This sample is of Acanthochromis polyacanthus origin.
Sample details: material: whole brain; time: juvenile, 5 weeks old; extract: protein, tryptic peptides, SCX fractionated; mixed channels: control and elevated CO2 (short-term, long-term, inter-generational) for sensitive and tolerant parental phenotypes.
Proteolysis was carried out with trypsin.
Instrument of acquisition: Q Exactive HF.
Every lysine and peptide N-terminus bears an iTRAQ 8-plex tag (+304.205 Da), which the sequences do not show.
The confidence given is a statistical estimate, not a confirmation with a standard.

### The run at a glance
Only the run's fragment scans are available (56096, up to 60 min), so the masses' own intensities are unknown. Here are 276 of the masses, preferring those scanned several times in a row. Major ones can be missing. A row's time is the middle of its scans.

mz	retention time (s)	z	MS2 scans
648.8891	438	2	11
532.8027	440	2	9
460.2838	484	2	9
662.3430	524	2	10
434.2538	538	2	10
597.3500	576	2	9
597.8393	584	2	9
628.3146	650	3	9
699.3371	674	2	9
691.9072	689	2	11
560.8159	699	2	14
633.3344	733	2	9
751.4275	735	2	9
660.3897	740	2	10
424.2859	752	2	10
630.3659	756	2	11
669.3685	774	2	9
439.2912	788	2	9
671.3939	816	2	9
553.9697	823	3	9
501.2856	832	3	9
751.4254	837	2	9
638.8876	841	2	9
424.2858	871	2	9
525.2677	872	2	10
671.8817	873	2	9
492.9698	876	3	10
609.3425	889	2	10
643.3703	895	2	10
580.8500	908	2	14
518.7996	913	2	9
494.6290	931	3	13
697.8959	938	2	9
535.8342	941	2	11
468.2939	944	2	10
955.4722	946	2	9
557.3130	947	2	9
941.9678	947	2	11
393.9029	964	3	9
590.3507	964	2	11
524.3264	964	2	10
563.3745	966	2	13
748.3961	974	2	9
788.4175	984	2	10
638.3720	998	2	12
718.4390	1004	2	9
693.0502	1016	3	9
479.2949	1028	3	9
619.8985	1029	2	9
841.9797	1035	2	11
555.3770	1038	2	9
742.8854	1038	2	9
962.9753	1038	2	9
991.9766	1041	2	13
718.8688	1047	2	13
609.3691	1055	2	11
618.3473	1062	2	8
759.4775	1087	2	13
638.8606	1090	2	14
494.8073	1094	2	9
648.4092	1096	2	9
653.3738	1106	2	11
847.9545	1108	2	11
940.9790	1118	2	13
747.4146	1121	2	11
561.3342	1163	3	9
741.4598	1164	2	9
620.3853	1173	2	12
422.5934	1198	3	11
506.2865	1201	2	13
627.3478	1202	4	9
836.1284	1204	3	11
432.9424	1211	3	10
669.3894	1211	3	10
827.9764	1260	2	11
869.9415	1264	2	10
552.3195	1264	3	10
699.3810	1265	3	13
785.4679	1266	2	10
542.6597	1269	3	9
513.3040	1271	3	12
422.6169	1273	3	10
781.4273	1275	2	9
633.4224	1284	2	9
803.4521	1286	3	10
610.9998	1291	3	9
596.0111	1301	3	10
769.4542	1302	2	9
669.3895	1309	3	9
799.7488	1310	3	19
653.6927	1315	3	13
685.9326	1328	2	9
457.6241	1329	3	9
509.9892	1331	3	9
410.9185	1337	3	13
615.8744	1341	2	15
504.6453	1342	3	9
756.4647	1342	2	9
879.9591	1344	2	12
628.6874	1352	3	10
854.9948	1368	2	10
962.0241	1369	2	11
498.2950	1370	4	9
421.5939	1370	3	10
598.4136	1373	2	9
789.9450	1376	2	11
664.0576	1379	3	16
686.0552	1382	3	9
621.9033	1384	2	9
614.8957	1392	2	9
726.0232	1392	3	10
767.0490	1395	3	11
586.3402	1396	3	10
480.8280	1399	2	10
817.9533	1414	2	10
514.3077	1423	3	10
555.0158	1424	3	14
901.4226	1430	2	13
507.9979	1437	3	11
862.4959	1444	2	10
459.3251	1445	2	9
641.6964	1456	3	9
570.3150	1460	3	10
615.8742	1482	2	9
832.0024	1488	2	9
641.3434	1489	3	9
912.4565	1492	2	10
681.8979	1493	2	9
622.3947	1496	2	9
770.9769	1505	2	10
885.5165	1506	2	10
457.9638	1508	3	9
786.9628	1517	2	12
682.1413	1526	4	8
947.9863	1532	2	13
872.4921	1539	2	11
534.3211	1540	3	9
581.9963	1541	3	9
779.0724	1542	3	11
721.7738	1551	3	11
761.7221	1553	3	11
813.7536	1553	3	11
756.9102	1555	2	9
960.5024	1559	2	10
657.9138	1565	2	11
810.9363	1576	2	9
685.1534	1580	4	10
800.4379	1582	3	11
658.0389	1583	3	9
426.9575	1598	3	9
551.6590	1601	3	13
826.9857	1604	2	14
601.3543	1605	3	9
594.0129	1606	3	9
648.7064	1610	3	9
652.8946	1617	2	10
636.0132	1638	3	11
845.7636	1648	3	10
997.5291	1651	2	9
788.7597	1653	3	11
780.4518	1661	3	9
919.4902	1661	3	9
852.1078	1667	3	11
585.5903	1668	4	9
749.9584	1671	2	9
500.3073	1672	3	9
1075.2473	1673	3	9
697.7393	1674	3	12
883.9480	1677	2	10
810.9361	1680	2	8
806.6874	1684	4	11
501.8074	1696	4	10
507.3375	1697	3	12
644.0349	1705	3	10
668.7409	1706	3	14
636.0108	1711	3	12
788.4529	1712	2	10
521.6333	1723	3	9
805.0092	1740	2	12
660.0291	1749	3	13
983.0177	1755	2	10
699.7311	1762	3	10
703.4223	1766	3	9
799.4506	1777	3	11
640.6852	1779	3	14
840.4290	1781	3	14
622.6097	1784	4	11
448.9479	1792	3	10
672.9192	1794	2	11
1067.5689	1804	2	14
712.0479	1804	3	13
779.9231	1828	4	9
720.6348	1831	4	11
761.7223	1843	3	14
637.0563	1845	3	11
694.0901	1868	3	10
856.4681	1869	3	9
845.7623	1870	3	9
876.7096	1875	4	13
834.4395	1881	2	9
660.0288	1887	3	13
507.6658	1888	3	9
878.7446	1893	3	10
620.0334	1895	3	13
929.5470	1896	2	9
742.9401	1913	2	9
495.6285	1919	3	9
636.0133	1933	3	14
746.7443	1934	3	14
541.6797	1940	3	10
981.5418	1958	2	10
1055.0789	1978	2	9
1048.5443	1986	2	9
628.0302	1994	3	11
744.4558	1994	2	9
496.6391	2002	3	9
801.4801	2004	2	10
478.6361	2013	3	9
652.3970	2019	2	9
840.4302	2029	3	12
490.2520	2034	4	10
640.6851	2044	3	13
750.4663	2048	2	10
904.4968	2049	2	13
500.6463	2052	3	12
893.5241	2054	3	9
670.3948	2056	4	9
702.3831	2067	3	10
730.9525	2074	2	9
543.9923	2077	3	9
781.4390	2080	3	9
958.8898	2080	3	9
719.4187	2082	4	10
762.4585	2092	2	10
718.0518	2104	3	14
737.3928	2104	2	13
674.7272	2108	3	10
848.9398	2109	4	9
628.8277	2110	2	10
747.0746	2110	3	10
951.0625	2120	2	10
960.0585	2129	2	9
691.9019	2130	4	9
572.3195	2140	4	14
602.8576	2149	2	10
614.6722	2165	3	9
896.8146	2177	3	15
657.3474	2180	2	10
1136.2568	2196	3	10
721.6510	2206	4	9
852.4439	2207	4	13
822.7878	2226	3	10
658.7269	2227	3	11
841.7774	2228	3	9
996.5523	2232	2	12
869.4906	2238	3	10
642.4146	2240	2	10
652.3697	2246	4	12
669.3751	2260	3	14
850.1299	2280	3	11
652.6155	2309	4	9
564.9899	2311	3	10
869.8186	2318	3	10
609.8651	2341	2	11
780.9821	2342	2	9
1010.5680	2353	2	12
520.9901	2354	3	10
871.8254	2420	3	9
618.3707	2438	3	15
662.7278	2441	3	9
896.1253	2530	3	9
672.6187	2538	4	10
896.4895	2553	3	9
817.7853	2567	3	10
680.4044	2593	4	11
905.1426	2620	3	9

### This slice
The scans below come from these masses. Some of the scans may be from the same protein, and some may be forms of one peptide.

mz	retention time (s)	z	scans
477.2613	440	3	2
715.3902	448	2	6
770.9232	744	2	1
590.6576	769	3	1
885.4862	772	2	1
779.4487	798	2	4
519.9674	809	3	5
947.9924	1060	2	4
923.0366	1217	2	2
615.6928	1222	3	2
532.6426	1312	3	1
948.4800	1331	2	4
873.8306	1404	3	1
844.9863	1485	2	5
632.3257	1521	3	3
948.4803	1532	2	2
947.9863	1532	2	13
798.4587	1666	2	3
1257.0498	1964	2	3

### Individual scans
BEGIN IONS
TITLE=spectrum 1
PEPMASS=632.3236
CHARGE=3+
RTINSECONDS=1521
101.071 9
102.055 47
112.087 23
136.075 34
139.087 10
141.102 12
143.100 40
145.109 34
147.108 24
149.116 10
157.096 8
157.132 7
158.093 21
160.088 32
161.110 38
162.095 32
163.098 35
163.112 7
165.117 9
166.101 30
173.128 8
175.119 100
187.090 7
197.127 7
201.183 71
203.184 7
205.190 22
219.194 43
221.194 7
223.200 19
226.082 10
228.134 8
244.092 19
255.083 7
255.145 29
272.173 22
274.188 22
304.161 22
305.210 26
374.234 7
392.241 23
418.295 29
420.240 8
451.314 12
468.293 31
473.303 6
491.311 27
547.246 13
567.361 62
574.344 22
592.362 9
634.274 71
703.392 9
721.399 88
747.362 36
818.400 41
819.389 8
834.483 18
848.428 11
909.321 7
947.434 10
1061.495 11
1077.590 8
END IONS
Annotated peaks:
175.12: y1
304.16: y2
547.25: y4
634.27: y5
747.36: y6
818.40: y7
947.43: y8
1061.50: y9
392.24: b1
491.31: b2
592.36: b3
721.40: b4
834.48: b5
1077.59: b7
158.09: y1-NH3
473.30: b2-H2O
574.34: b3-H2O
703.39: b4-H2O
102.06: imm(E)
112.09: imm(R-NH3)
305.21: cleaved tag
Peptide: SVTELNEALSNEER
Posterior probability: 99%
Protein: 3-monooxygenase/tryptophan 5-monooxygenase activation protein, gamma polypeptide 2 (A0A3Q1GPI7)

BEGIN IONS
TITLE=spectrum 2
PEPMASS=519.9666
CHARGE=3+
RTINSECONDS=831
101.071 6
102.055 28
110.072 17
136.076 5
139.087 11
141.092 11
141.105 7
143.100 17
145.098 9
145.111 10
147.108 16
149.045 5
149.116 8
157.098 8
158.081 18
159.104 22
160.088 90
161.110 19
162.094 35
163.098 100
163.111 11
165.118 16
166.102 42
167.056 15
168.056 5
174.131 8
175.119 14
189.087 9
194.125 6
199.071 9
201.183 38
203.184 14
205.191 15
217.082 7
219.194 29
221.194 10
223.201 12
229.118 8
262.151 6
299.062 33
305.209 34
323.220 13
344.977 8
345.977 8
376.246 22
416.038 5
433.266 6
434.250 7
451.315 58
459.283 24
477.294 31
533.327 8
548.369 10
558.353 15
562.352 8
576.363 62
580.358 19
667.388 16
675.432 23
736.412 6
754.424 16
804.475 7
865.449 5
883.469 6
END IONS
Annotated peaks:
451.32: y1
580.36: y2
667.39: y3
754.42: y4
883.47: y5
376.25: b1
477.29: b2
576.36: b3
675.43: b4
804.48: b5
562.35: y2-H2O
736.41: y4-H2O
865.45: y5-H2O
459.28: b2-H2O
558.35: b3-H2O
548.37: a3
102.06: imm(E)
305.21: cleaved tag
Peptide: ATVVESSEK
Posterior probability: 99%
Protein: 3-monooxygenase/tryptophan 5-monooxygenase activation protein, gamma polypeptide 2 (A0A3Q1GPI7)

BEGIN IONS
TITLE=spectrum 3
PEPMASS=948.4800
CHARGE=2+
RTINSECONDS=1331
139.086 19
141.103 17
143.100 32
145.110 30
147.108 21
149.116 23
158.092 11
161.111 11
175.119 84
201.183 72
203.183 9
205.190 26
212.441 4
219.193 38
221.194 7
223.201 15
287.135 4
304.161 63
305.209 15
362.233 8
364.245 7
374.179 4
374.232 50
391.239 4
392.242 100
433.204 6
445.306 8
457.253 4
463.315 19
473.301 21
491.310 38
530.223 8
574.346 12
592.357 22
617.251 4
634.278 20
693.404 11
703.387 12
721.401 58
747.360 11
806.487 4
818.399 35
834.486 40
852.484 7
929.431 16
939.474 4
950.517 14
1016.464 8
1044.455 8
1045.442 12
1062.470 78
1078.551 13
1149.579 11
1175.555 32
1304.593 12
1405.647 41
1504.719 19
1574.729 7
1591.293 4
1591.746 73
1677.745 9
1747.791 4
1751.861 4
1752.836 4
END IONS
Compared with scan 1, this peptide measures about 1.00 Da heavier. Recurring here: scan 1's b3, b4, b5, y1, y2, y5, y6 and y7. Shifted by that mass: scan 1's y9 to 1062.47.
Annotated peaks:
175.12: y1
304.16: y2
433.20: y3
634.28: y5
747.36: y6
818.40: y7
1062.47: y9
1175.56: y10
1304.59: y11
1405.65: y12
1504.72: y13
392.24: b1
491.31: b2
592.36: b3
721.40: b4
834.49: b5
1078.55: b7
1149.58: b8
158.09: y1-NH3
287.14: y2-NH3
530.22: y4-NH3
617.25: y5-NH3
929.43: y8-H2O
1044.46: y9-H2O
1045.44: y9-NH3
473.30: b2-H2O
574.35: b3-H2O
703.39: b4-H2O
364.25: a1
463.32: a2
693.40: a4
806.49: a5
939.47: precursor-H2O 2+
305.21: cleaved tag
Peptide: SVTELN[Deamidated]EALSNEER
Posterior probability: 90%
Protein: 3-monooxygenase/tryptophan 5-monooxygenase activation protein, gamma polypeptide 2 (A0A3Q1GPI7)

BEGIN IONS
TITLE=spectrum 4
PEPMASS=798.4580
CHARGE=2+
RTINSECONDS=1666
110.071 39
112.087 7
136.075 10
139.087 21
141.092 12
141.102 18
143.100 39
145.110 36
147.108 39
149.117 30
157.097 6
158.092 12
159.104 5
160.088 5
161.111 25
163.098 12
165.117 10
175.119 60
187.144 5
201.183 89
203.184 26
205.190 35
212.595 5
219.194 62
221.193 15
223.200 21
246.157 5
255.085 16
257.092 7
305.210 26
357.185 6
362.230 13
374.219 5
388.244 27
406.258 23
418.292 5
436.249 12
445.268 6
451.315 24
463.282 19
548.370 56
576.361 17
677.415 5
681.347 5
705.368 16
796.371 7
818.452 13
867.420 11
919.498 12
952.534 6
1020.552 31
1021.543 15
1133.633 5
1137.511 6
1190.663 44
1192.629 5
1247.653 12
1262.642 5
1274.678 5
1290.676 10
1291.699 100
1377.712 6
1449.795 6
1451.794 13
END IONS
Annotated peaks:
175.12: y1
246.16: y2
374.22: y3
705.37: y6
818.45: y7
919.50: y8
1020.55: y9
1133.63: y10
1190.66: y11
406.26: b1
463.28: b2
576.36: b3
677.42: b4
158.09: y1-NH3
357.19: y3-NH3
445.27: b2-H2O
548.37: a3
112.09: imm(R-NH3)
Peptide: TGLTTLSMIQAR
Posterior probability: 99%
Protein: Carbonyl reductase 1 (A0A3Q1GMW9)

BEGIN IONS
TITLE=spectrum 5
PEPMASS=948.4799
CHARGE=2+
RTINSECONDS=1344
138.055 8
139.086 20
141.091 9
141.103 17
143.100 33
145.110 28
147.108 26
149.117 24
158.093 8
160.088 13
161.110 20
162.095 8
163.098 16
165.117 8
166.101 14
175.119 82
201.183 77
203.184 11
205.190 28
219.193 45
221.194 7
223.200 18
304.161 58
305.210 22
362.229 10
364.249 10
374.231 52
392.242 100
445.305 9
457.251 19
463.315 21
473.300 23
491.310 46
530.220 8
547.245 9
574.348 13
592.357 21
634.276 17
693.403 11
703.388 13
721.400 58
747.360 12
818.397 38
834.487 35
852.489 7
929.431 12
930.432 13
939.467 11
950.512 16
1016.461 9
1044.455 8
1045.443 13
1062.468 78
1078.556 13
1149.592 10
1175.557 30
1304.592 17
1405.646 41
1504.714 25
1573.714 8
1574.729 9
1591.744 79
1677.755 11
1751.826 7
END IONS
The same precursor as scan 3 and at about the same time. Recurring here: scan 3's y5, y6, y7, y9, y10, y11, y12 and y13.
Annotated peaks:
175.12: y1
304.16: y2
547.25: y4
634.28: y5
747.36: y6
818.40: y7
1062.47: y9
1175.56: y10
1304.59: y11
1405.65: y12
1504.71: y13
392.24: b1
491.31: b2
592.36: b3
721.40: b4
834.49: b5
1078.56: b7
1149.59: b8
158.09: y1-NH3
530.22: y4-NH3
929.43: y8-H2O
1044.46: y9-H2O
1045.44: y9-NH3
473.30: b2-H2O
574.35: b3-H2O
703.39: b4-H2O
364.25: a1
463.32: a2
693.40: a4
939.47: precursor-H2O 2+
305.21: cleaved tag
930.43: y8-H2O 13C
Peptide: SVTELN[Deamidated]EALSNEER
Posterior probability: 85%
Protein: 3-monooxygenase/tryptophan 5-monooxygenase activation protein, gamma polypeptide 2 (A0A3Q1GPI7)

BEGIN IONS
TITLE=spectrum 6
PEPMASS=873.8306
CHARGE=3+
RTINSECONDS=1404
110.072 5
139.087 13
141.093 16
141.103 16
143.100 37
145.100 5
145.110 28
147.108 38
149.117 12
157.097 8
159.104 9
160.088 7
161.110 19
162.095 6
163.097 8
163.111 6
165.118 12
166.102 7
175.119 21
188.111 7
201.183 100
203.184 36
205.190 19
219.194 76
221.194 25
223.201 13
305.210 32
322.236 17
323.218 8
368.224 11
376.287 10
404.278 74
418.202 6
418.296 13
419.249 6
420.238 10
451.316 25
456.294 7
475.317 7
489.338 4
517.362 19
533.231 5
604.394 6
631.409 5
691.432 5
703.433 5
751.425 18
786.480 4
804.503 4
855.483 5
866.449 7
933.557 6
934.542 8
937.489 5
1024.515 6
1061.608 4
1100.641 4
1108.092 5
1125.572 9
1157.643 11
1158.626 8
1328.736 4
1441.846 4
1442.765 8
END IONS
Annotated peaks:
451.32: y1
751.43: y4
866.45: y5
937.49: y6
1024.52: y7
1125.57: y8
1108.09: y15 2+
404.28: b1
517.36: b2
604.39: b3
691.43: b4
804.50: b5
933.56: b6
1061.61: b7
934.54: b12 2+
376.29: a1
305.21: cleaved tag
Peptide: VISSIEQKTSADGNEK selected as M+1
Posterior probability: 99%
Protein: 3-monooxygenase/tryptophan 5-monooxygenase activation protein, gamma polypeptide 2 (A0A3Q1GPI7)

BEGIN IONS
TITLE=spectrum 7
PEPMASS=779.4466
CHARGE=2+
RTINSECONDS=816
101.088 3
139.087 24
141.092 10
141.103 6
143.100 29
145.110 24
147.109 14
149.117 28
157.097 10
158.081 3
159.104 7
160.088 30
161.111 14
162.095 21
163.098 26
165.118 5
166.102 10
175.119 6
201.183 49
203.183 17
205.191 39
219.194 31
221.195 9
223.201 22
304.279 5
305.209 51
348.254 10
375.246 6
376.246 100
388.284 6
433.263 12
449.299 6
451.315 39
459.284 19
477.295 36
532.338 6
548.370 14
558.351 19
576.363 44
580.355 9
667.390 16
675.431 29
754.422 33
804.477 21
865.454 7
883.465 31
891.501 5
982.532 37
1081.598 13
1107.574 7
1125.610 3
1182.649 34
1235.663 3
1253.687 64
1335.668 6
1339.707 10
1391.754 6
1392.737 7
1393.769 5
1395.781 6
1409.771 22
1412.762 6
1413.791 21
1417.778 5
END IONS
Same neutral mass as scan 2, in a different charge state and at about the same time. Shared peaks include scan 2's b3, b4, b5, y1, y2, y3, y4 and y5.
Annotated peaks:
451.32: y1
580.36: y2
667.39: y3
754.42: y4
883.47: y5
982.53: y6
1081.60: y7
1182.65: y8
376.25: b1
477.30: b2
576.36: b3
675.43: b4
804.48: b5
891.50: b6
1107.57: b8
865.45: y5-H2O
459.28: b2-H2O
558.35: b3-H2O
348.25: a1
449.30: a2
548.37: a3
305.21: cleaved tag
Peptide: ATVVESSEK
Posterior probability: 99%
Protein: 3-monooxygenase/tryptophan 5-monooxygenase activation protein, gamma polypeptide 2 (A0A3Q1GPI7)

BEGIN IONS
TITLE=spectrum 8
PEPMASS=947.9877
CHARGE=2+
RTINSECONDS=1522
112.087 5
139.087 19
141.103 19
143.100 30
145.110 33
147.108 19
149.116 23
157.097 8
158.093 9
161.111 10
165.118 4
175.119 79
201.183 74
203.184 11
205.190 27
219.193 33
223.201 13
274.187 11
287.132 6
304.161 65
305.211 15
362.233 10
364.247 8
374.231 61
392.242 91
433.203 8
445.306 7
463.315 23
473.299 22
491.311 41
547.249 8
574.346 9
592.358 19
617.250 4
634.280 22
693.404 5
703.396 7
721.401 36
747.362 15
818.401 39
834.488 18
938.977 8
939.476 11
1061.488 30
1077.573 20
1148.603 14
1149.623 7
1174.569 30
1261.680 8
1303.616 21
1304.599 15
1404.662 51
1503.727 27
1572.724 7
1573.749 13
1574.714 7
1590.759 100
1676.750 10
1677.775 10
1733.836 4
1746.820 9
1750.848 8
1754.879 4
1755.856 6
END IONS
Same neutral mass as scan 1, at another charge and at about the same time. Shared peaks include that scan's b7, y1, y2, y4, y5, y6, y7 and y9.
Annotated peaks:
175.12: y1
304.16: y2
433.20: y3
547.25: y4
634.28: y5
747.36: y6
818.40: y7
1061.49: y9
1174.57: y10
1303.62: y11
1404.66: y12
1503.73: y13
392.24: b1
491.31: b2
592.36: b3
721.40: b4
834.49: b5
1077.57: b7
1148.60: b8
1261.68: b9
158.09: y1-NH3
287.13: y2-NH3
617.25: y5-NH3
473.30: b2-H2O
574.35: b3-H2O
703.40: b4-H2O
364.25: a1
463.32: a2
693.40: a4
938.98: precursor-H2O 2+
939.48: precursor-NH3 2+
112.09: imm(R-NH3)
305.21: cleaved tag
Peptide: SVTELNEALSNEER
Posterior probability: 99%
Protein: 3-monooxygenase/tryptophan 5-monooxygenase activation protein, gamma polypeptide 2 (A0A3Q1GPI7)

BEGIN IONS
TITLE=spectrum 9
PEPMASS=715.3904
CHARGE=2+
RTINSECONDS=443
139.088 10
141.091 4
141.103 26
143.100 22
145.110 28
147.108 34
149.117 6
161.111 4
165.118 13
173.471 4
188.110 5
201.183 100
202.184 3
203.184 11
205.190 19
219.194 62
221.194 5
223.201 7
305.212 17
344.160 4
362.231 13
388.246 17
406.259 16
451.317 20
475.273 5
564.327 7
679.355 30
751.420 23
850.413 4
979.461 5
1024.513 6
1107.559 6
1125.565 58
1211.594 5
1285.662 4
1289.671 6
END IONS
Annotated peaks:
451.32: y1
751.42: y4
1024.51: y7
406.26: b1
564.33: b3
679.36: b4
850.41: b6
979.46: b7
475.27: b2-H2O
305.21: cleaved tag
Peptide: TSADGNEK
Posterior probability: 99%
Protein: 3-monooxygenase/tryptophan 5-monooxygenase activation protein, gamma polypeptide 2 (A0A3Q1GPI7)

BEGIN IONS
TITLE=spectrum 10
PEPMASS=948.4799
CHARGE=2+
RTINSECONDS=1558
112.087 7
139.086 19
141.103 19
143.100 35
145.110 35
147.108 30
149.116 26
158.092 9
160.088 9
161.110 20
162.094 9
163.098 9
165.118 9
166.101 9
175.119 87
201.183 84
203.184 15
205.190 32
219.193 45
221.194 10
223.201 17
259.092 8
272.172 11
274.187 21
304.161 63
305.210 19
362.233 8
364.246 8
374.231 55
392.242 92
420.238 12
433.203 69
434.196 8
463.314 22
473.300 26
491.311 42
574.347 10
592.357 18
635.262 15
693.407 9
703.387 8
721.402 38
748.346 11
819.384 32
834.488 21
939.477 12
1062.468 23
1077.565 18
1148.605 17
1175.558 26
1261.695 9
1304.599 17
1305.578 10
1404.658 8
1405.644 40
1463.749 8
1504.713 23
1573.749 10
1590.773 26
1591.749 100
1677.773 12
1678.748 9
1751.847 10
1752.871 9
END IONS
Same precursor as scan 5, but 4 min later. A modification may sit on another residue here, which would move the fragments between the two sites. Recurring here: scan 5's b5, y1, y2, y9, y10, y11, y12 and y13.
Annotated peaks:
175.12: y1
304.16: y2
433.20: y3
635.26: y5
748.35: y6
819.38: y7
1062.47: y9
1175.56: y10
1304.60: y11
1405.64: y12
1504.71: y13
392.24: b1
491.31: b2
592.36: b3
721.40: b4
834.49: b5
1077.57: b7
1148.61: b8
1261.70: b9
1463.75: b11
158.09: y1-NH3
473.30: b2-H2O
574.35: b3-H2O
703.39: b4-H2O
364.25: a1
463.31: a2
693.41: a4
939.48: precursor-H2O 2+
259.09: int EE
112.09: imm(R-NH3)
305.21: cleaved tag
Peptide: SVTELNEALSN[Deamidated]EER
Posterior probability: 99%
Protein: 3-monooxygenase/tryptophan 5-monooxygenase activation protein, gamma polypeptide 2 (A0A3Q1GPI7)

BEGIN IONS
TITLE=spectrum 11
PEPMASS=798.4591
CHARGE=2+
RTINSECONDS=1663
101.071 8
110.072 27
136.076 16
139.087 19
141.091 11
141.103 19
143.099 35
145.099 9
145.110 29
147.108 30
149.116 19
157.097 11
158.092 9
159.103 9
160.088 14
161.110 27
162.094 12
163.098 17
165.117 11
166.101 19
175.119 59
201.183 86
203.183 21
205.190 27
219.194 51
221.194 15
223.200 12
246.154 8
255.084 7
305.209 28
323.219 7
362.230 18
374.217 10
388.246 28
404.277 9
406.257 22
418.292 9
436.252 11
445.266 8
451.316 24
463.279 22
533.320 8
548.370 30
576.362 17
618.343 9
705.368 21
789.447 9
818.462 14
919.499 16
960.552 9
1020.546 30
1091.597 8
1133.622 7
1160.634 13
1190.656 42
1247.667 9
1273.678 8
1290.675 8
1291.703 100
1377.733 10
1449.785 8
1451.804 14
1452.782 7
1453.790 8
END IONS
Same precursor as scan 4 and at about the same time. Shared peaks include scan 4's y2, y3, y6, y7, y8, y9, y10 and y11.
Annotated peaks:
175.12: y1
246.15: y2
374.22: y3
618.34: y5
705.37: y6
818.46: y7
919.50: y8
1020.55: y9
1133.62: y10
1190.66: y11
406.26: b1
463.28: b2
576.36: b3
158.09: y1-NH3
445.27: b2-H2O
960.55: b7-H2O
1091.60: b8-H2O
548.37: a3
789.45: precursor-H2O 2+
101.07: imm(Q)
305.21: cleaved tag
Peptide: TGLTTLSMIQAR
Posterior probability: 99%
Protein: Carbonyl reductase 1 (A0A3Q1GMW9)

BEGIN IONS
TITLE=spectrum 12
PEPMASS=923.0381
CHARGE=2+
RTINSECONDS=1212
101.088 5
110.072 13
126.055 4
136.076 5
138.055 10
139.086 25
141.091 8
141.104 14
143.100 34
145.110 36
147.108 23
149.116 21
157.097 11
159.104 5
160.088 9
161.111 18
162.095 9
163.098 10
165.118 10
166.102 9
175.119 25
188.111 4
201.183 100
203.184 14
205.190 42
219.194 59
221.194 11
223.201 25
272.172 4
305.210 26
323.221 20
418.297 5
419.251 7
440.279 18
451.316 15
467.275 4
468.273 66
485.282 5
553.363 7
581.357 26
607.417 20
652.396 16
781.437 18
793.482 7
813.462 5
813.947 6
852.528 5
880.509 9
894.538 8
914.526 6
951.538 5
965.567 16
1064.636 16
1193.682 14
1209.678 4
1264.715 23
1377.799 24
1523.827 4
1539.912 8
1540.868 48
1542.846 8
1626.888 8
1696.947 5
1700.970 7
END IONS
Annotated peaks:
175.12: y1
607.42: y2
793.48: y4
894.54: y5
965.57: y6
1064.64: y7
1193.68: y8
1264.72: y9
1377.80: y10
468.27: b1
581.36: b2
652.40: b3
781.44: b4
880.51: b5
951.54: b6
440.28: a1
553.36: a2
914.53: precursor-NH3 2+
136.08: imm(Y)
305.21: cleaved tag
Peptide: YLAEVATGEKR
Posterior probability: 99%
Protein: 3-monooxygenase/tryptophan 5-monooxygenase activation protein, gamma polypeptide 2 (A0A3Q1GPI7)

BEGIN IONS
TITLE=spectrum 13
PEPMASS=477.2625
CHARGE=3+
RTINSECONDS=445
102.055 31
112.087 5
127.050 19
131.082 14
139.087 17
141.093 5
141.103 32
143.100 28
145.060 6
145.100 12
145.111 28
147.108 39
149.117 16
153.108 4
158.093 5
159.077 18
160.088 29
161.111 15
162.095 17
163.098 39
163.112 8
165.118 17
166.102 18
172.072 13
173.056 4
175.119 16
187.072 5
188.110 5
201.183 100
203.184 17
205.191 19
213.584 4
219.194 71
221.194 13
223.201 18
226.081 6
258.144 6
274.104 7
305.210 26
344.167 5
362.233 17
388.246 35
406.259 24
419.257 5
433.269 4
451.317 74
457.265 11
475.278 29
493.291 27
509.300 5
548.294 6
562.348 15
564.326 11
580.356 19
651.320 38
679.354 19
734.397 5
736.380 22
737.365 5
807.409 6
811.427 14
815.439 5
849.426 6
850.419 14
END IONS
Same neutral mass as scan 9, in a different charge state and at about the same time. Shared peaks include that scan's b1, b3, b4, b6 and y1.
Annotated peaks:
451.32: y1
580.36: y2
406.26: b1
493.29: b2
564.33: b3
679.35: b4
736.38: b5
850.42: b6
562.35: y2-H2O
734.40: y4-NH3
849.43: y5-NH3
475.28: b2-H2O
274.10: int SAD
102.06: imm(E)
305.21: cleaved tag
Peptide: TSADGNEK
Posterior probability: 99%
Protein: 3-monooxygenase/tryptophan 5-monooxygenase activation protein, gamma polypeptide 2 (A0A3Q1GPI7)

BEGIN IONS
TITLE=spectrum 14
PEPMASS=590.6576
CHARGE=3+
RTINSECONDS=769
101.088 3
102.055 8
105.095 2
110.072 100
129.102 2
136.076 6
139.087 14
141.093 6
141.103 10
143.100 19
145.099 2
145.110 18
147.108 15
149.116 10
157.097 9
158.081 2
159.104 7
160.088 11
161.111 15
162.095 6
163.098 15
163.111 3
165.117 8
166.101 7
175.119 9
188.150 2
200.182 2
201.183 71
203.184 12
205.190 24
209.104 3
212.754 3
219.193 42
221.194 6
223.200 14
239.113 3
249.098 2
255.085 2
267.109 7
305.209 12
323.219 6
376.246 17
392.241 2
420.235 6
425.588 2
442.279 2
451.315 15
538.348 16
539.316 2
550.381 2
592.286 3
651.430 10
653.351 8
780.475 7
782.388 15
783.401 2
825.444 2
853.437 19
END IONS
Annotated peaks:
451.32: y1
538.35: y2
651.43: y3
780.48: y4
376.25: b1
539.32: b2
653.35: b3
782.39: b4
853.44: b5
102.06: imm(E)
110.07: imm(H)
136.08: imm(Y)
305.21: cleaved tag
Peptide: AYNEAHEISK
Posterior probability: 99%
Protein: 3-monooxygenase/tryptophan 5-monooxygenase activation protein, gamma polypeptide 2 (A0A3Q1GPI7)

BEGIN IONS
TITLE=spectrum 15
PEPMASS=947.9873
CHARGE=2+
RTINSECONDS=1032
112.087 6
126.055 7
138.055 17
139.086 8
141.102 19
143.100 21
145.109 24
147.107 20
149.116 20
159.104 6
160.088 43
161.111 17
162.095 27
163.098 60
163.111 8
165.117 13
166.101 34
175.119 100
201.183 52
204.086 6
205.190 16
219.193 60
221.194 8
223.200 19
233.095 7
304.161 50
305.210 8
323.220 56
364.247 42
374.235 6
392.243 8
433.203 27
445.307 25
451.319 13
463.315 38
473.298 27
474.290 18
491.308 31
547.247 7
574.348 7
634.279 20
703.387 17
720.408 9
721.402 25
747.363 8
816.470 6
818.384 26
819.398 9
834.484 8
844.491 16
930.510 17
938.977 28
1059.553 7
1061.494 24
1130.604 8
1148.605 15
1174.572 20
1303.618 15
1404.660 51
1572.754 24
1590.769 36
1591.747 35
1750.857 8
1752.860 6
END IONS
Same precursor as scan 8, but 8 min earlier. The peaks in common include scan 8's y3, y4, y5, y6, y9, y10, y11 and y12.
Annotated peaks:
175.12: y1
304.16: y2
433.20: y3
547.25: y4
634.28: y5
747.36: y6
1061.49: y9
1174.57: y10
1303.62: y11
1404.66: y12
392.24: b1
491.31: b2
721.40: b4
834.48: b5
1148.61: b8
473.30: b2-H2O
574.35: b3-H2O
703.39: b4-H2O
816.47: b5-H2O
930.51: b6-H2O
1059.55: b7-H2O
1130.60: b8-H2O
364.25: a1
463.32: a2
938.98: precursor-H2O 2+
112.09: imm(R-NH3)
305.21: cleaved tag
Peptide: SVTELNEALSNEER
Posterior probability: 99%
Protein: 3-monooxygenase/tryptophan 5-monooxygenase activation protein, gamma polypeptide 2 (A0A3Q1GPI7)

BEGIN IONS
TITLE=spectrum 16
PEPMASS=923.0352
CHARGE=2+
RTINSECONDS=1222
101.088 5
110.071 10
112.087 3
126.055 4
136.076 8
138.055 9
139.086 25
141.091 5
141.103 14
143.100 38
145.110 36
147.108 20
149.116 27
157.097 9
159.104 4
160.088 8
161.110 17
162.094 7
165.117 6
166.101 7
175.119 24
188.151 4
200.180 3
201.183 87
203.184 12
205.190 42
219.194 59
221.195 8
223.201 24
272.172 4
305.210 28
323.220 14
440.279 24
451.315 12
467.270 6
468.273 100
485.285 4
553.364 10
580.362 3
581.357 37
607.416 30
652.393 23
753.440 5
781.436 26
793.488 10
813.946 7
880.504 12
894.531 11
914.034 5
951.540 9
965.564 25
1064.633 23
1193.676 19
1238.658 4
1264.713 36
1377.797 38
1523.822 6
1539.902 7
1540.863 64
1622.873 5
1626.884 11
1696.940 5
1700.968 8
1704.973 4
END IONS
Same precursor as scan 12 and at about the same time. The peaks in common include that scan's y2, y4, y5, y6, y7, y8, y9 and y10.
Annotated peaks:
175.12: y1
607.42: y2
793.49: y4
894.53: y5
965.56: y6
1064.63: y7
1193.68: y8
1264.71: y9
1377.80: y10
468.27: b1
581.36: b2
652.39: b3
781.44: b4
880.50: b5
951.54: b6
1238.66: b9
440.28: a1
553.36: a2
753.44: a4
914.03: precursor-H2O 2+
112.09: imm(R-NH3)
136.08: imm(Y)
305.21: cleaved tag
Peptide: YLAEVATGEKR
Posterior probability: 99%
Protein: 3-monooxygenase/tryptophan 5-monooxygenase activation protein, gamma polypeptide 2 (A0A3Q1GPI7)

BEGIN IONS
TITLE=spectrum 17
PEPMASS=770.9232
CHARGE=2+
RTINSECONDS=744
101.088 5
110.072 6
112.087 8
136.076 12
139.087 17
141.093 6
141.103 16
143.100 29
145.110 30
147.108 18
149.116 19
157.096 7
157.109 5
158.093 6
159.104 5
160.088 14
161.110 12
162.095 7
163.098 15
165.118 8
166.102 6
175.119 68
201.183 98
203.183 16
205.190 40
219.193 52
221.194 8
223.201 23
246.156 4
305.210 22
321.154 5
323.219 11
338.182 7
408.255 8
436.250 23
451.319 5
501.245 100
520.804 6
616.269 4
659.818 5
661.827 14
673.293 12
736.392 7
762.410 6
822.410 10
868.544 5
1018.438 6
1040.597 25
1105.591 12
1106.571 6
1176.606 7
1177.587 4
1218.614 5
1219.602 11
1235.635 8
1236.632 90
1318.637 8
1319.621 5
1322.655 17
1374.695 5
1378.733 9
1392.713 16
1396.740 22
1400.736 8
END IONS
Annotated peaks:
175.12: y1
338.18: y2
501.25: y3
616.27: y4
673.29: y5
1105.59: y6
436.25: b1
868.54: b2
1040.60: b4
520.80: b4 2+
157.11: y1-H2O
158.09: y1-NH3
321.15: y2-NH3
408.26: a1
762.41: precursor-NH3 2+
112.09: imm(R-NH3)
136.08: imm(Y)
305.21: cleaved tag
Peptide: MKGDYYR
Posterior probability: 99%
Protein: 3-monooxygenase/tryptophan 5-monooxygenase activation protein, gamma polypeptide 2 (A0A3Q1GPI7)

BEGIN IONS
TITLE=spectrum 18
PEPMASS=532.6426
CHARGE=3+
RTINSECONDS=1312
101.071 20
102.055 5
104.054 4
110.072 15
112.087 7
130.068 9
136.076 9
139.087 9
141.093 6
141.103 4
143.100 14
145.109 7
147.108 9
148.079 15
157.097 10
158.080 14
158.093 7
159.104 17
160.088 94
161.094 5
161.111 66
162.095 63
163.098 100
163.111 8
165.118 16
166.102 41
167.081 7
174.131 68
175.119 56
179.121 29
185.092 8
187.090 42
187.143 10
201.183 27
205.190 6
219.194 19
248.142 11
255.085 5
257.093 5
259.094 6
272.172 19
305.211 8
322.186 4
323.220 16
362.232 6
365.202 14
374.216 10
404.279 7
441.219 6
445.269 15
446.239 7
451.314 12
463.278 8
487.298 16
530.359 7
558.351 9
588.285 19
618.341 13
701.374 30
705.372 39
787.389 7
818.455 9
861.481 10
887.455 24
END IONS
Same neutral mass as scan 11, at another charge, but 6 min earlier. Shared peaks include scan 11's b2, y1, y3, y5, y6 and y7.
Annotated peaks:
175.12: y1
374.22: y3
487.30: y4
618.34: y5
705.37: y6
818.46: y7
463.28: b2
158.09: y1-NH3
445.27: b2-H2O
558.35: b3-H2O
101.07: imm(Q)
104.05: imm(M)
112.09: imm(R-NH3)
305.21: cleaved tag
Peptide: TGLTTLSMIQAR
Posterior probability: 98%
Protein: Carbonyl reductase 1 (A0A3Q1GMW9)

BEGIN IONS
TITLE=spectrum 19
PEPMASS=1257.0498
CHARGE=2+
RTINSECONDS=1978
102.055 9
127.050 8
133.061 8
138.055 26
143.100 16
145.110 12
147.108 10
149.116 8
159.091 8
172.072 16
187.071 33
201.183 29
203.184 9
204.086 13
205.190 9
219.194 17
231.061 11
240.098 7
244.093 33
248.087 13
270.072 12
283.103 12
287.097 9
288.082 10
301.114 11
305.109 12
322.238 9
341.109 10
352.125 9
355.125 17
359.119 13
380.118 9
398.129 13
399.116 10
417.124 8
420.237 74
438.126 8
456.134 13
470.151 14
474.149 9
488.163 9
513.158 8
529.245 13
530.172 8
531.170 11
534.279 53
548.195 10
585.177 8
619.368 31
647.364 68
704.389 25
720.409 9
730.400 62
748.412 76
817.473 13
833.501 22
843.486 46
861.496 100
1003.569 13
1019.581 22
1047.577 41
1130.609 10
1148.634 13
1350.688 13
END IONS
Annotated peaks:
133.06: y1
248.09: y2
305.11: y3
548.20: y6
420.24: b1
534.28: b2
647.36: b3
748.41: b4
861.50: b5
1047.58: b6
1148.63: b7
1350.69: b9
231.06: y2-NH3
287.10: y3-H2O
288.08: y3-NH3
417.12: y4-NH3
474.15: y5-NH3
531.17: y6-NH3
730.40: b4-H2O
843.49: b5-H2O
1130.61: b7-H2O
619.37: a3
833.50: a5
1019.58: a6
187.07: int EG
244.09: int DQ
301.11: int GGEG
359.12: int QDD
488.16: int QDDE
102.06: imm(E)
159.09: imm(W)
Peptide: DNLTLWTSDQQDDEGGEGN[Deamidated]N
Posterior probability: 98%
Protein: 3-monooxygenase/tryptophan 5-monooxygenase activation protein, gamma polypeptide 2 (A0A3Q1GPI7)

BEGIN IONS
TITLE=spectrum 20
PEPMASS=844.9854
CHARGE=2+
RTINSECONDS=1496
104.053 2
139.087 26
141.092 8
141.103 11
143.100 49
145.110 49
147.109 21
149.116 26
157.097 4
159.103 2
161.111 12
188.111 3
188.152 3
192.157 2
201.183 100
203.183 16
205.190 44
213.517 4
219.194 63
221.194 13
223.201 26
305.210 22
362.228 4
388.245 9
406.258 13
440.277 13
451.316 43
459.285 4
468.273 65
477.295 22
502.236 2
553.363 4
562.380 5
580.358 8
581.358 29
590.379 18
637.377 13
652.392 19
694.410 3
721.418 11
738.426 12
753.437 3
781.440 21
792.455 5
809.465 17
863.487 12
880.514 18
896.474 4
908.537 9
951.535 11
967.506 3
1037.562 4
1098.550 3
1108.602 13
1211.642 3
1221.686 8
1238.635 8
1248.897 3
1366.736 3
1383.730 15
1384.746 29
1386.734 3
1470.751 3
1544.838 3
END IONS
Compared with scan 16, the neutral mass is about 156.10 Da lighter. Recurring here: scan 16's b1, b2, b3, b4, b5, b6 and b9. Moved by the same mass: that scan's y2 to 451.32 (y1 here), y4 to 637.38 (y3 here), y5 to 738.43 (y4 here), y6 to 809.47 (y5 here), y7 to 908.54 (y6 here).
Annotated peaks:
451.32: y1
580.36: y2
637.38: y3
738.43: y4
809.47: y5
908.54: y6
1037.56: y7
1108.60: y8
1221.69: y9
468.27: b1
581.36: b2
652.39: b3
781.44: b4
880.51: b5
951.54: b6
1238.64: b9
792.46: y5-NH3
440.28: a1
553.36: a2
753.44: a4
305.21: cleaved tag
Peptide: YLAEVATGEK
Posterior probability: 99%
Protein: 3-monooxygenase/tryptophan 5-monooxygenase activation protein, gamma polypeptide 2 (A0A3Q1GPI7)

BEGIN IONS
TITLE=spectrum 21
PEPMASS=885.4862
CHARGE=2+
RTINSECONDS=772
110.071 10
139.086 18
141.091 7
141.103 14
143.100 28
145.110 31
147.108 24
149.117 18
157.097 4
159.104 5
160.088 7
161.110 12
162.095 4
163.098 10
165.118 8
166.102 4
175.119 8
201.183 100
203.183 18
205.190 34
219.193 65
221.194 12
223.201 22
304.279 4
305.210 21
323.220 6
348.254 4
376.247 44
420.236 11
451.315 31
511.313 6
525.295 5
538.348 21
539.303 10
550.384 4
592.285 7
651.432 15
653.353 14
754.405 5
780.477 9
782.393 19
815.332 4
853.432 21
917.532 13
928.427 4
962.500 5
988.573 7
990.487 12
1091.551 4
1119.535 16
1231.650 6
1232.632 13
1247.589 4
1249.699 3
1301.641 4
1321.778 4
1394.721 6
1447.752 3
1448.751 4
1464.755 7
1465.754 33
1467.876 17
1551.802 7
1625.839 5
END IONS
Same neutral mass as scan 14, at another charge and at about the same time. The peaks in common include that scan's b2, b3, b4, b5, y1, y2, y3 and y4.
Annotated peaks:
451.32: y1
538.35: y2
651.43: y3
780.48: y4
917.53: y5
988.57: y6
1231.65: y8
1394.72: y9
376.25: b1
539.30: b2
653.35: b3
782.39: b4
853.43: b5
990.49: b6
1119.54: b7
1232.63: b8
1301.64: b9-H2O
348.25: a1
511.31: a2
754.41: a4
962.50: a6
110.07: imm(H)
305.21: cleaved tag
Peptide: AYNEAHEISK
Posterior probability: 99%
Protein: 3-monooxygenase/tryptophan 5-monooxygenase activation protein, gamma polypeptide 2 (A0A3Q1GPI7)

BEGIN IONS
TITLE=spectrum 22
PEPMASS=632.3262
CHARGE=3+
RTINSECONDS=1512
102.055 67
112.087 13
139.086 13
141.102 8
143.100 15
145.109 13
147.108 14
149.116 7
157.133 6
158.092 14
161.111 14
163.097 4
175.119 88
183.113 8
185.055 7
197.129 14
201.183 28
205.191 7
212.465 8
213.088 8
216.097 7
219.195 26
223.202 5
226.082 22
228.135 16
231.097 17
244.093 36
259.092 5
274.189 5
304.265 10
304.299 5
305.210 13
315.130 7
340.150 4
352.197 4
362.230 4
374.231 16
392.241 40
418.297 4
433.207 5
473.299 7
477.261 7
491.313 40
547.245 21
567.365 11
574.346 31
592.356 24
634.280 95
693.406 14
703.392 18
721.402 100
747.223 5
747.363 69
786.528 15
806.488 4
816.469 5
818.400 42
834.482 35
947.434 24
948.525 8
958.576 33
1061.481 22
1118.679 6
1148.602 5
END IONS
The same neutral mass as scan 15, in a different charge state, but 8 min later. Shared peaks include scan 15's b5, b8, y1, y3, y4, y5, y6 and y9.
Annotated peaks:
175.12: y1
433.21: y3
547.25: y4
634.28: y5
747.36: y6
818.40: y7
947.43: y8
1061.48: y9
392.24: b1
491.31: b2
592.36: b3
721.40: b4
834.48: b5
948.53: b6
1148.60: b8
158.09: y1-NH3
473.30: b2-H2O
574.35: b3-H2O
703.39: b4-H2O
816.47: b5-H2O
693.41: a4
806.49: a5
213.09: int TE-H2O
216.10: int NE-CO
226.08: int NE-H2O
228.14: int LN
231.10: int TE
244.09: int NE
259.09: int EE
315.13: int NEA
102.06: imm(E)
112.09: imm(R-NH3)
305.21: cleaved tag
Peptide: SVTELNEALSNEER
Posterior probability: 99%
Protein: 3-monooxygenase/tryptophan 5-monooxygenase activation protein, gamma polypeptide 2 (A0A3Q1GPI7)

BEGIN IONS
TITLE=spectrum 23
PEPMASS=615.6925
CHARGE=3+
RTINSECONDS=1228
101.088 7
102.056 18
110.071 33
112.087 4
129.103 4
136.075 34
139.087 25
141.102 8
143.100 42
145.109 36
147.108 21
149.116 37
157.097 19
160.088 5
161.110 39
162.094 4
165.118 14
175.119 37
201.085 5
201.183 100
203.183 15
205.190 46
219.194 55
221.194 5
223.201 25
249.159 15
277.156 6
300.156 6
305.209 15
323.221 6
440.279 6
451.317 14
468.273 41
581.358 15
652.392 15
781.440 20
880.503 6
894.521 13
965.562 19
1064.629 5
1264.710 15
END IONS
The same neutral mass as scan 16, in a different charge state and at about the same time. The peaks in common include that scan's b3, b4, b5, y1, y5, y6, y7 and y9.
Annotated peaks:
175.12: y1
894.52: y5
965.56: y6
1064.63: y7
1264.71: y9
468.27: b1
581.36: b2
652.39: b3
781.44: b4
880.50: b5
440.28: a1
300.16: int AEV
102.06: imm(E)
112.09: imm(R-NH3)
136.08: imm(Y)
305.21: cleaved tag
Peptide: YLAEVATGEKR
Posterior probability: 99%
Protein: 3-monooxygenase/tryptophan 5-monooxygenase activation protein, gamma polypeptide 2 (A0A3Q1GPI7)

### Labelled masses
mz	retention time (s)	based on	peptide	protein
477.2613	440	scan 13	TSADGNEK	3-monooxygenase/tryptophan 5-monooxygenase activation protein, gamma polypeptide 2 (A0A3Q1GPI7)
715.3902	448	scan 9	TSADGNEK	3-monooxygenase/tryptophan 5-monooxygenase activation protein, gamma polypeptide 2 (A0A3Q1GPI7)
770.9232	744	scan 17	MKGDYYR	3-monooxygenase/tryptophan 5-monooxygenase activation protein, gamma polypeptide 2 (A0A3Q1GPI7)
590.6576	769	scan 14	AYNEAHEISK	3-monooxygenase/tryptophan 5-monooxygenase activation protein, gamma polypeptide 2 (A0A3Q1GPI7)
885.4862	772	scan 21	AYNEAHEISK	3-monooxygenase/tryptophan 5-monooxygenase activation protein, gamma polypeptide 2 (A0A3Q1GPI7)
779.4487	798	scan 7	ATVVESSEK	3-monooxygenase/tryptophan 5-monooxygenase activation protein, gamma polypeptide 2 (A0A3Q1GPI7)
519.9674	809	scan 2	ATVVESSEK	3-monooxygenase/tryptophan 5-monooxygenase activation protein, gamma polypeptide 2 (A0A3Q1GPI7)
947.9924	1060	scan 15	SVTELNEALSNEER	3-monooxygenase/tryptophan 5-monooxygenase activation protein, gamma polypeptide 2 (A0A3Q1GPI7)
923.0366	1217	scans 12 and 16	YLAEVATGEKR	3-monooxygenase/tryptophan 5-monooxygenase activation protein, gamma polypeptide 2 (A0A3Q1GPI7)
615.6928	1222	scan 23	YLAEVATGEKR	3-monooxygenase/tryptophan 5-monooxygenase activation protein, gamma polypeptide 2 (A0A3Q1GPI7)
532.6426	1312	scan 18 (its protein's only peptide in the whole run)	TGLTTLSMIQAR	Carbonyl reductase 1 (A0A3Q1GMW9) (rests on one peptide)
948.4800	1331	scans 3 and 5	SVTELN[Deamidated]EALSNEER	3-monooxygenase/tryptophan 5-monooxygenase activation protein, gamma polypeptide 2 (A0A3Q1GPI7)
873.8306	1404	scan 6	VISSIEQKTSADGNEK selected as M+1	3-monooxygenase/tryptophan 5-monooxygenase activation protein, gamma polypeptide 2 (A0A3Q1GPI7)
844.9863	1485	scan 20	YLAEVATGEK	3-monooxygenase/tryptophan 5-monooxygenase activation protein, gamma polypeptide 2 (A0A3Q1GPI7)
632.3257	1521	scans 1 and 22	SVTELNEALSNEER	3-monooxygenase/tryptophan 5-monooxygenase activation protein, gamma polypeptide 2 (A0A3Q1GPI7)
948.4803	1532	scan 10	SVTELNEALSN[Deamidated]EER	3-monooxygenase/tryptophan 5-monooxygenase activation protein, gamma polypeptide 2 (A0A3Q1GPI7)
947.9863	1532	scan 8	SVTELNEALSNEER	3-monooxygenase/tryptophan 5-monooxygenase activation protein, gamma polypeptide 2 (A0A3Q1GPI7)
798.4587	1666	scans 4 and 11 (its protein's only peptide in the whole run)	TGLTTLSMIQAR	Carbonyl reductase 1 (A0A3Q1GMW9) (rests on one peptide)
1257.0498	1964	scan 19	DNLTLWTSDQQDDEGGEGN[Deamidated]N	3-monooxygenase/tryptophan 5-monooxygenase activation protein, gamma polypeptide 2 (A0A3Q1GPI7)

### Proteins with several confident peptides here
- Scans 1, 2, 3, 5, 6, 7, 8, 9, 10, 12, 13, 14, 15, 16, 17, 19, 20, 21, 22 and 23: 9 peptides of 3-monooxygenase/tryptophan 5-monooxygenase activation protein, gamma polypeptide 2 (A0A3Q1GPI7). These scans cover residues 29-42, 62-77, 126-162 and 228-247 of its 247 residues.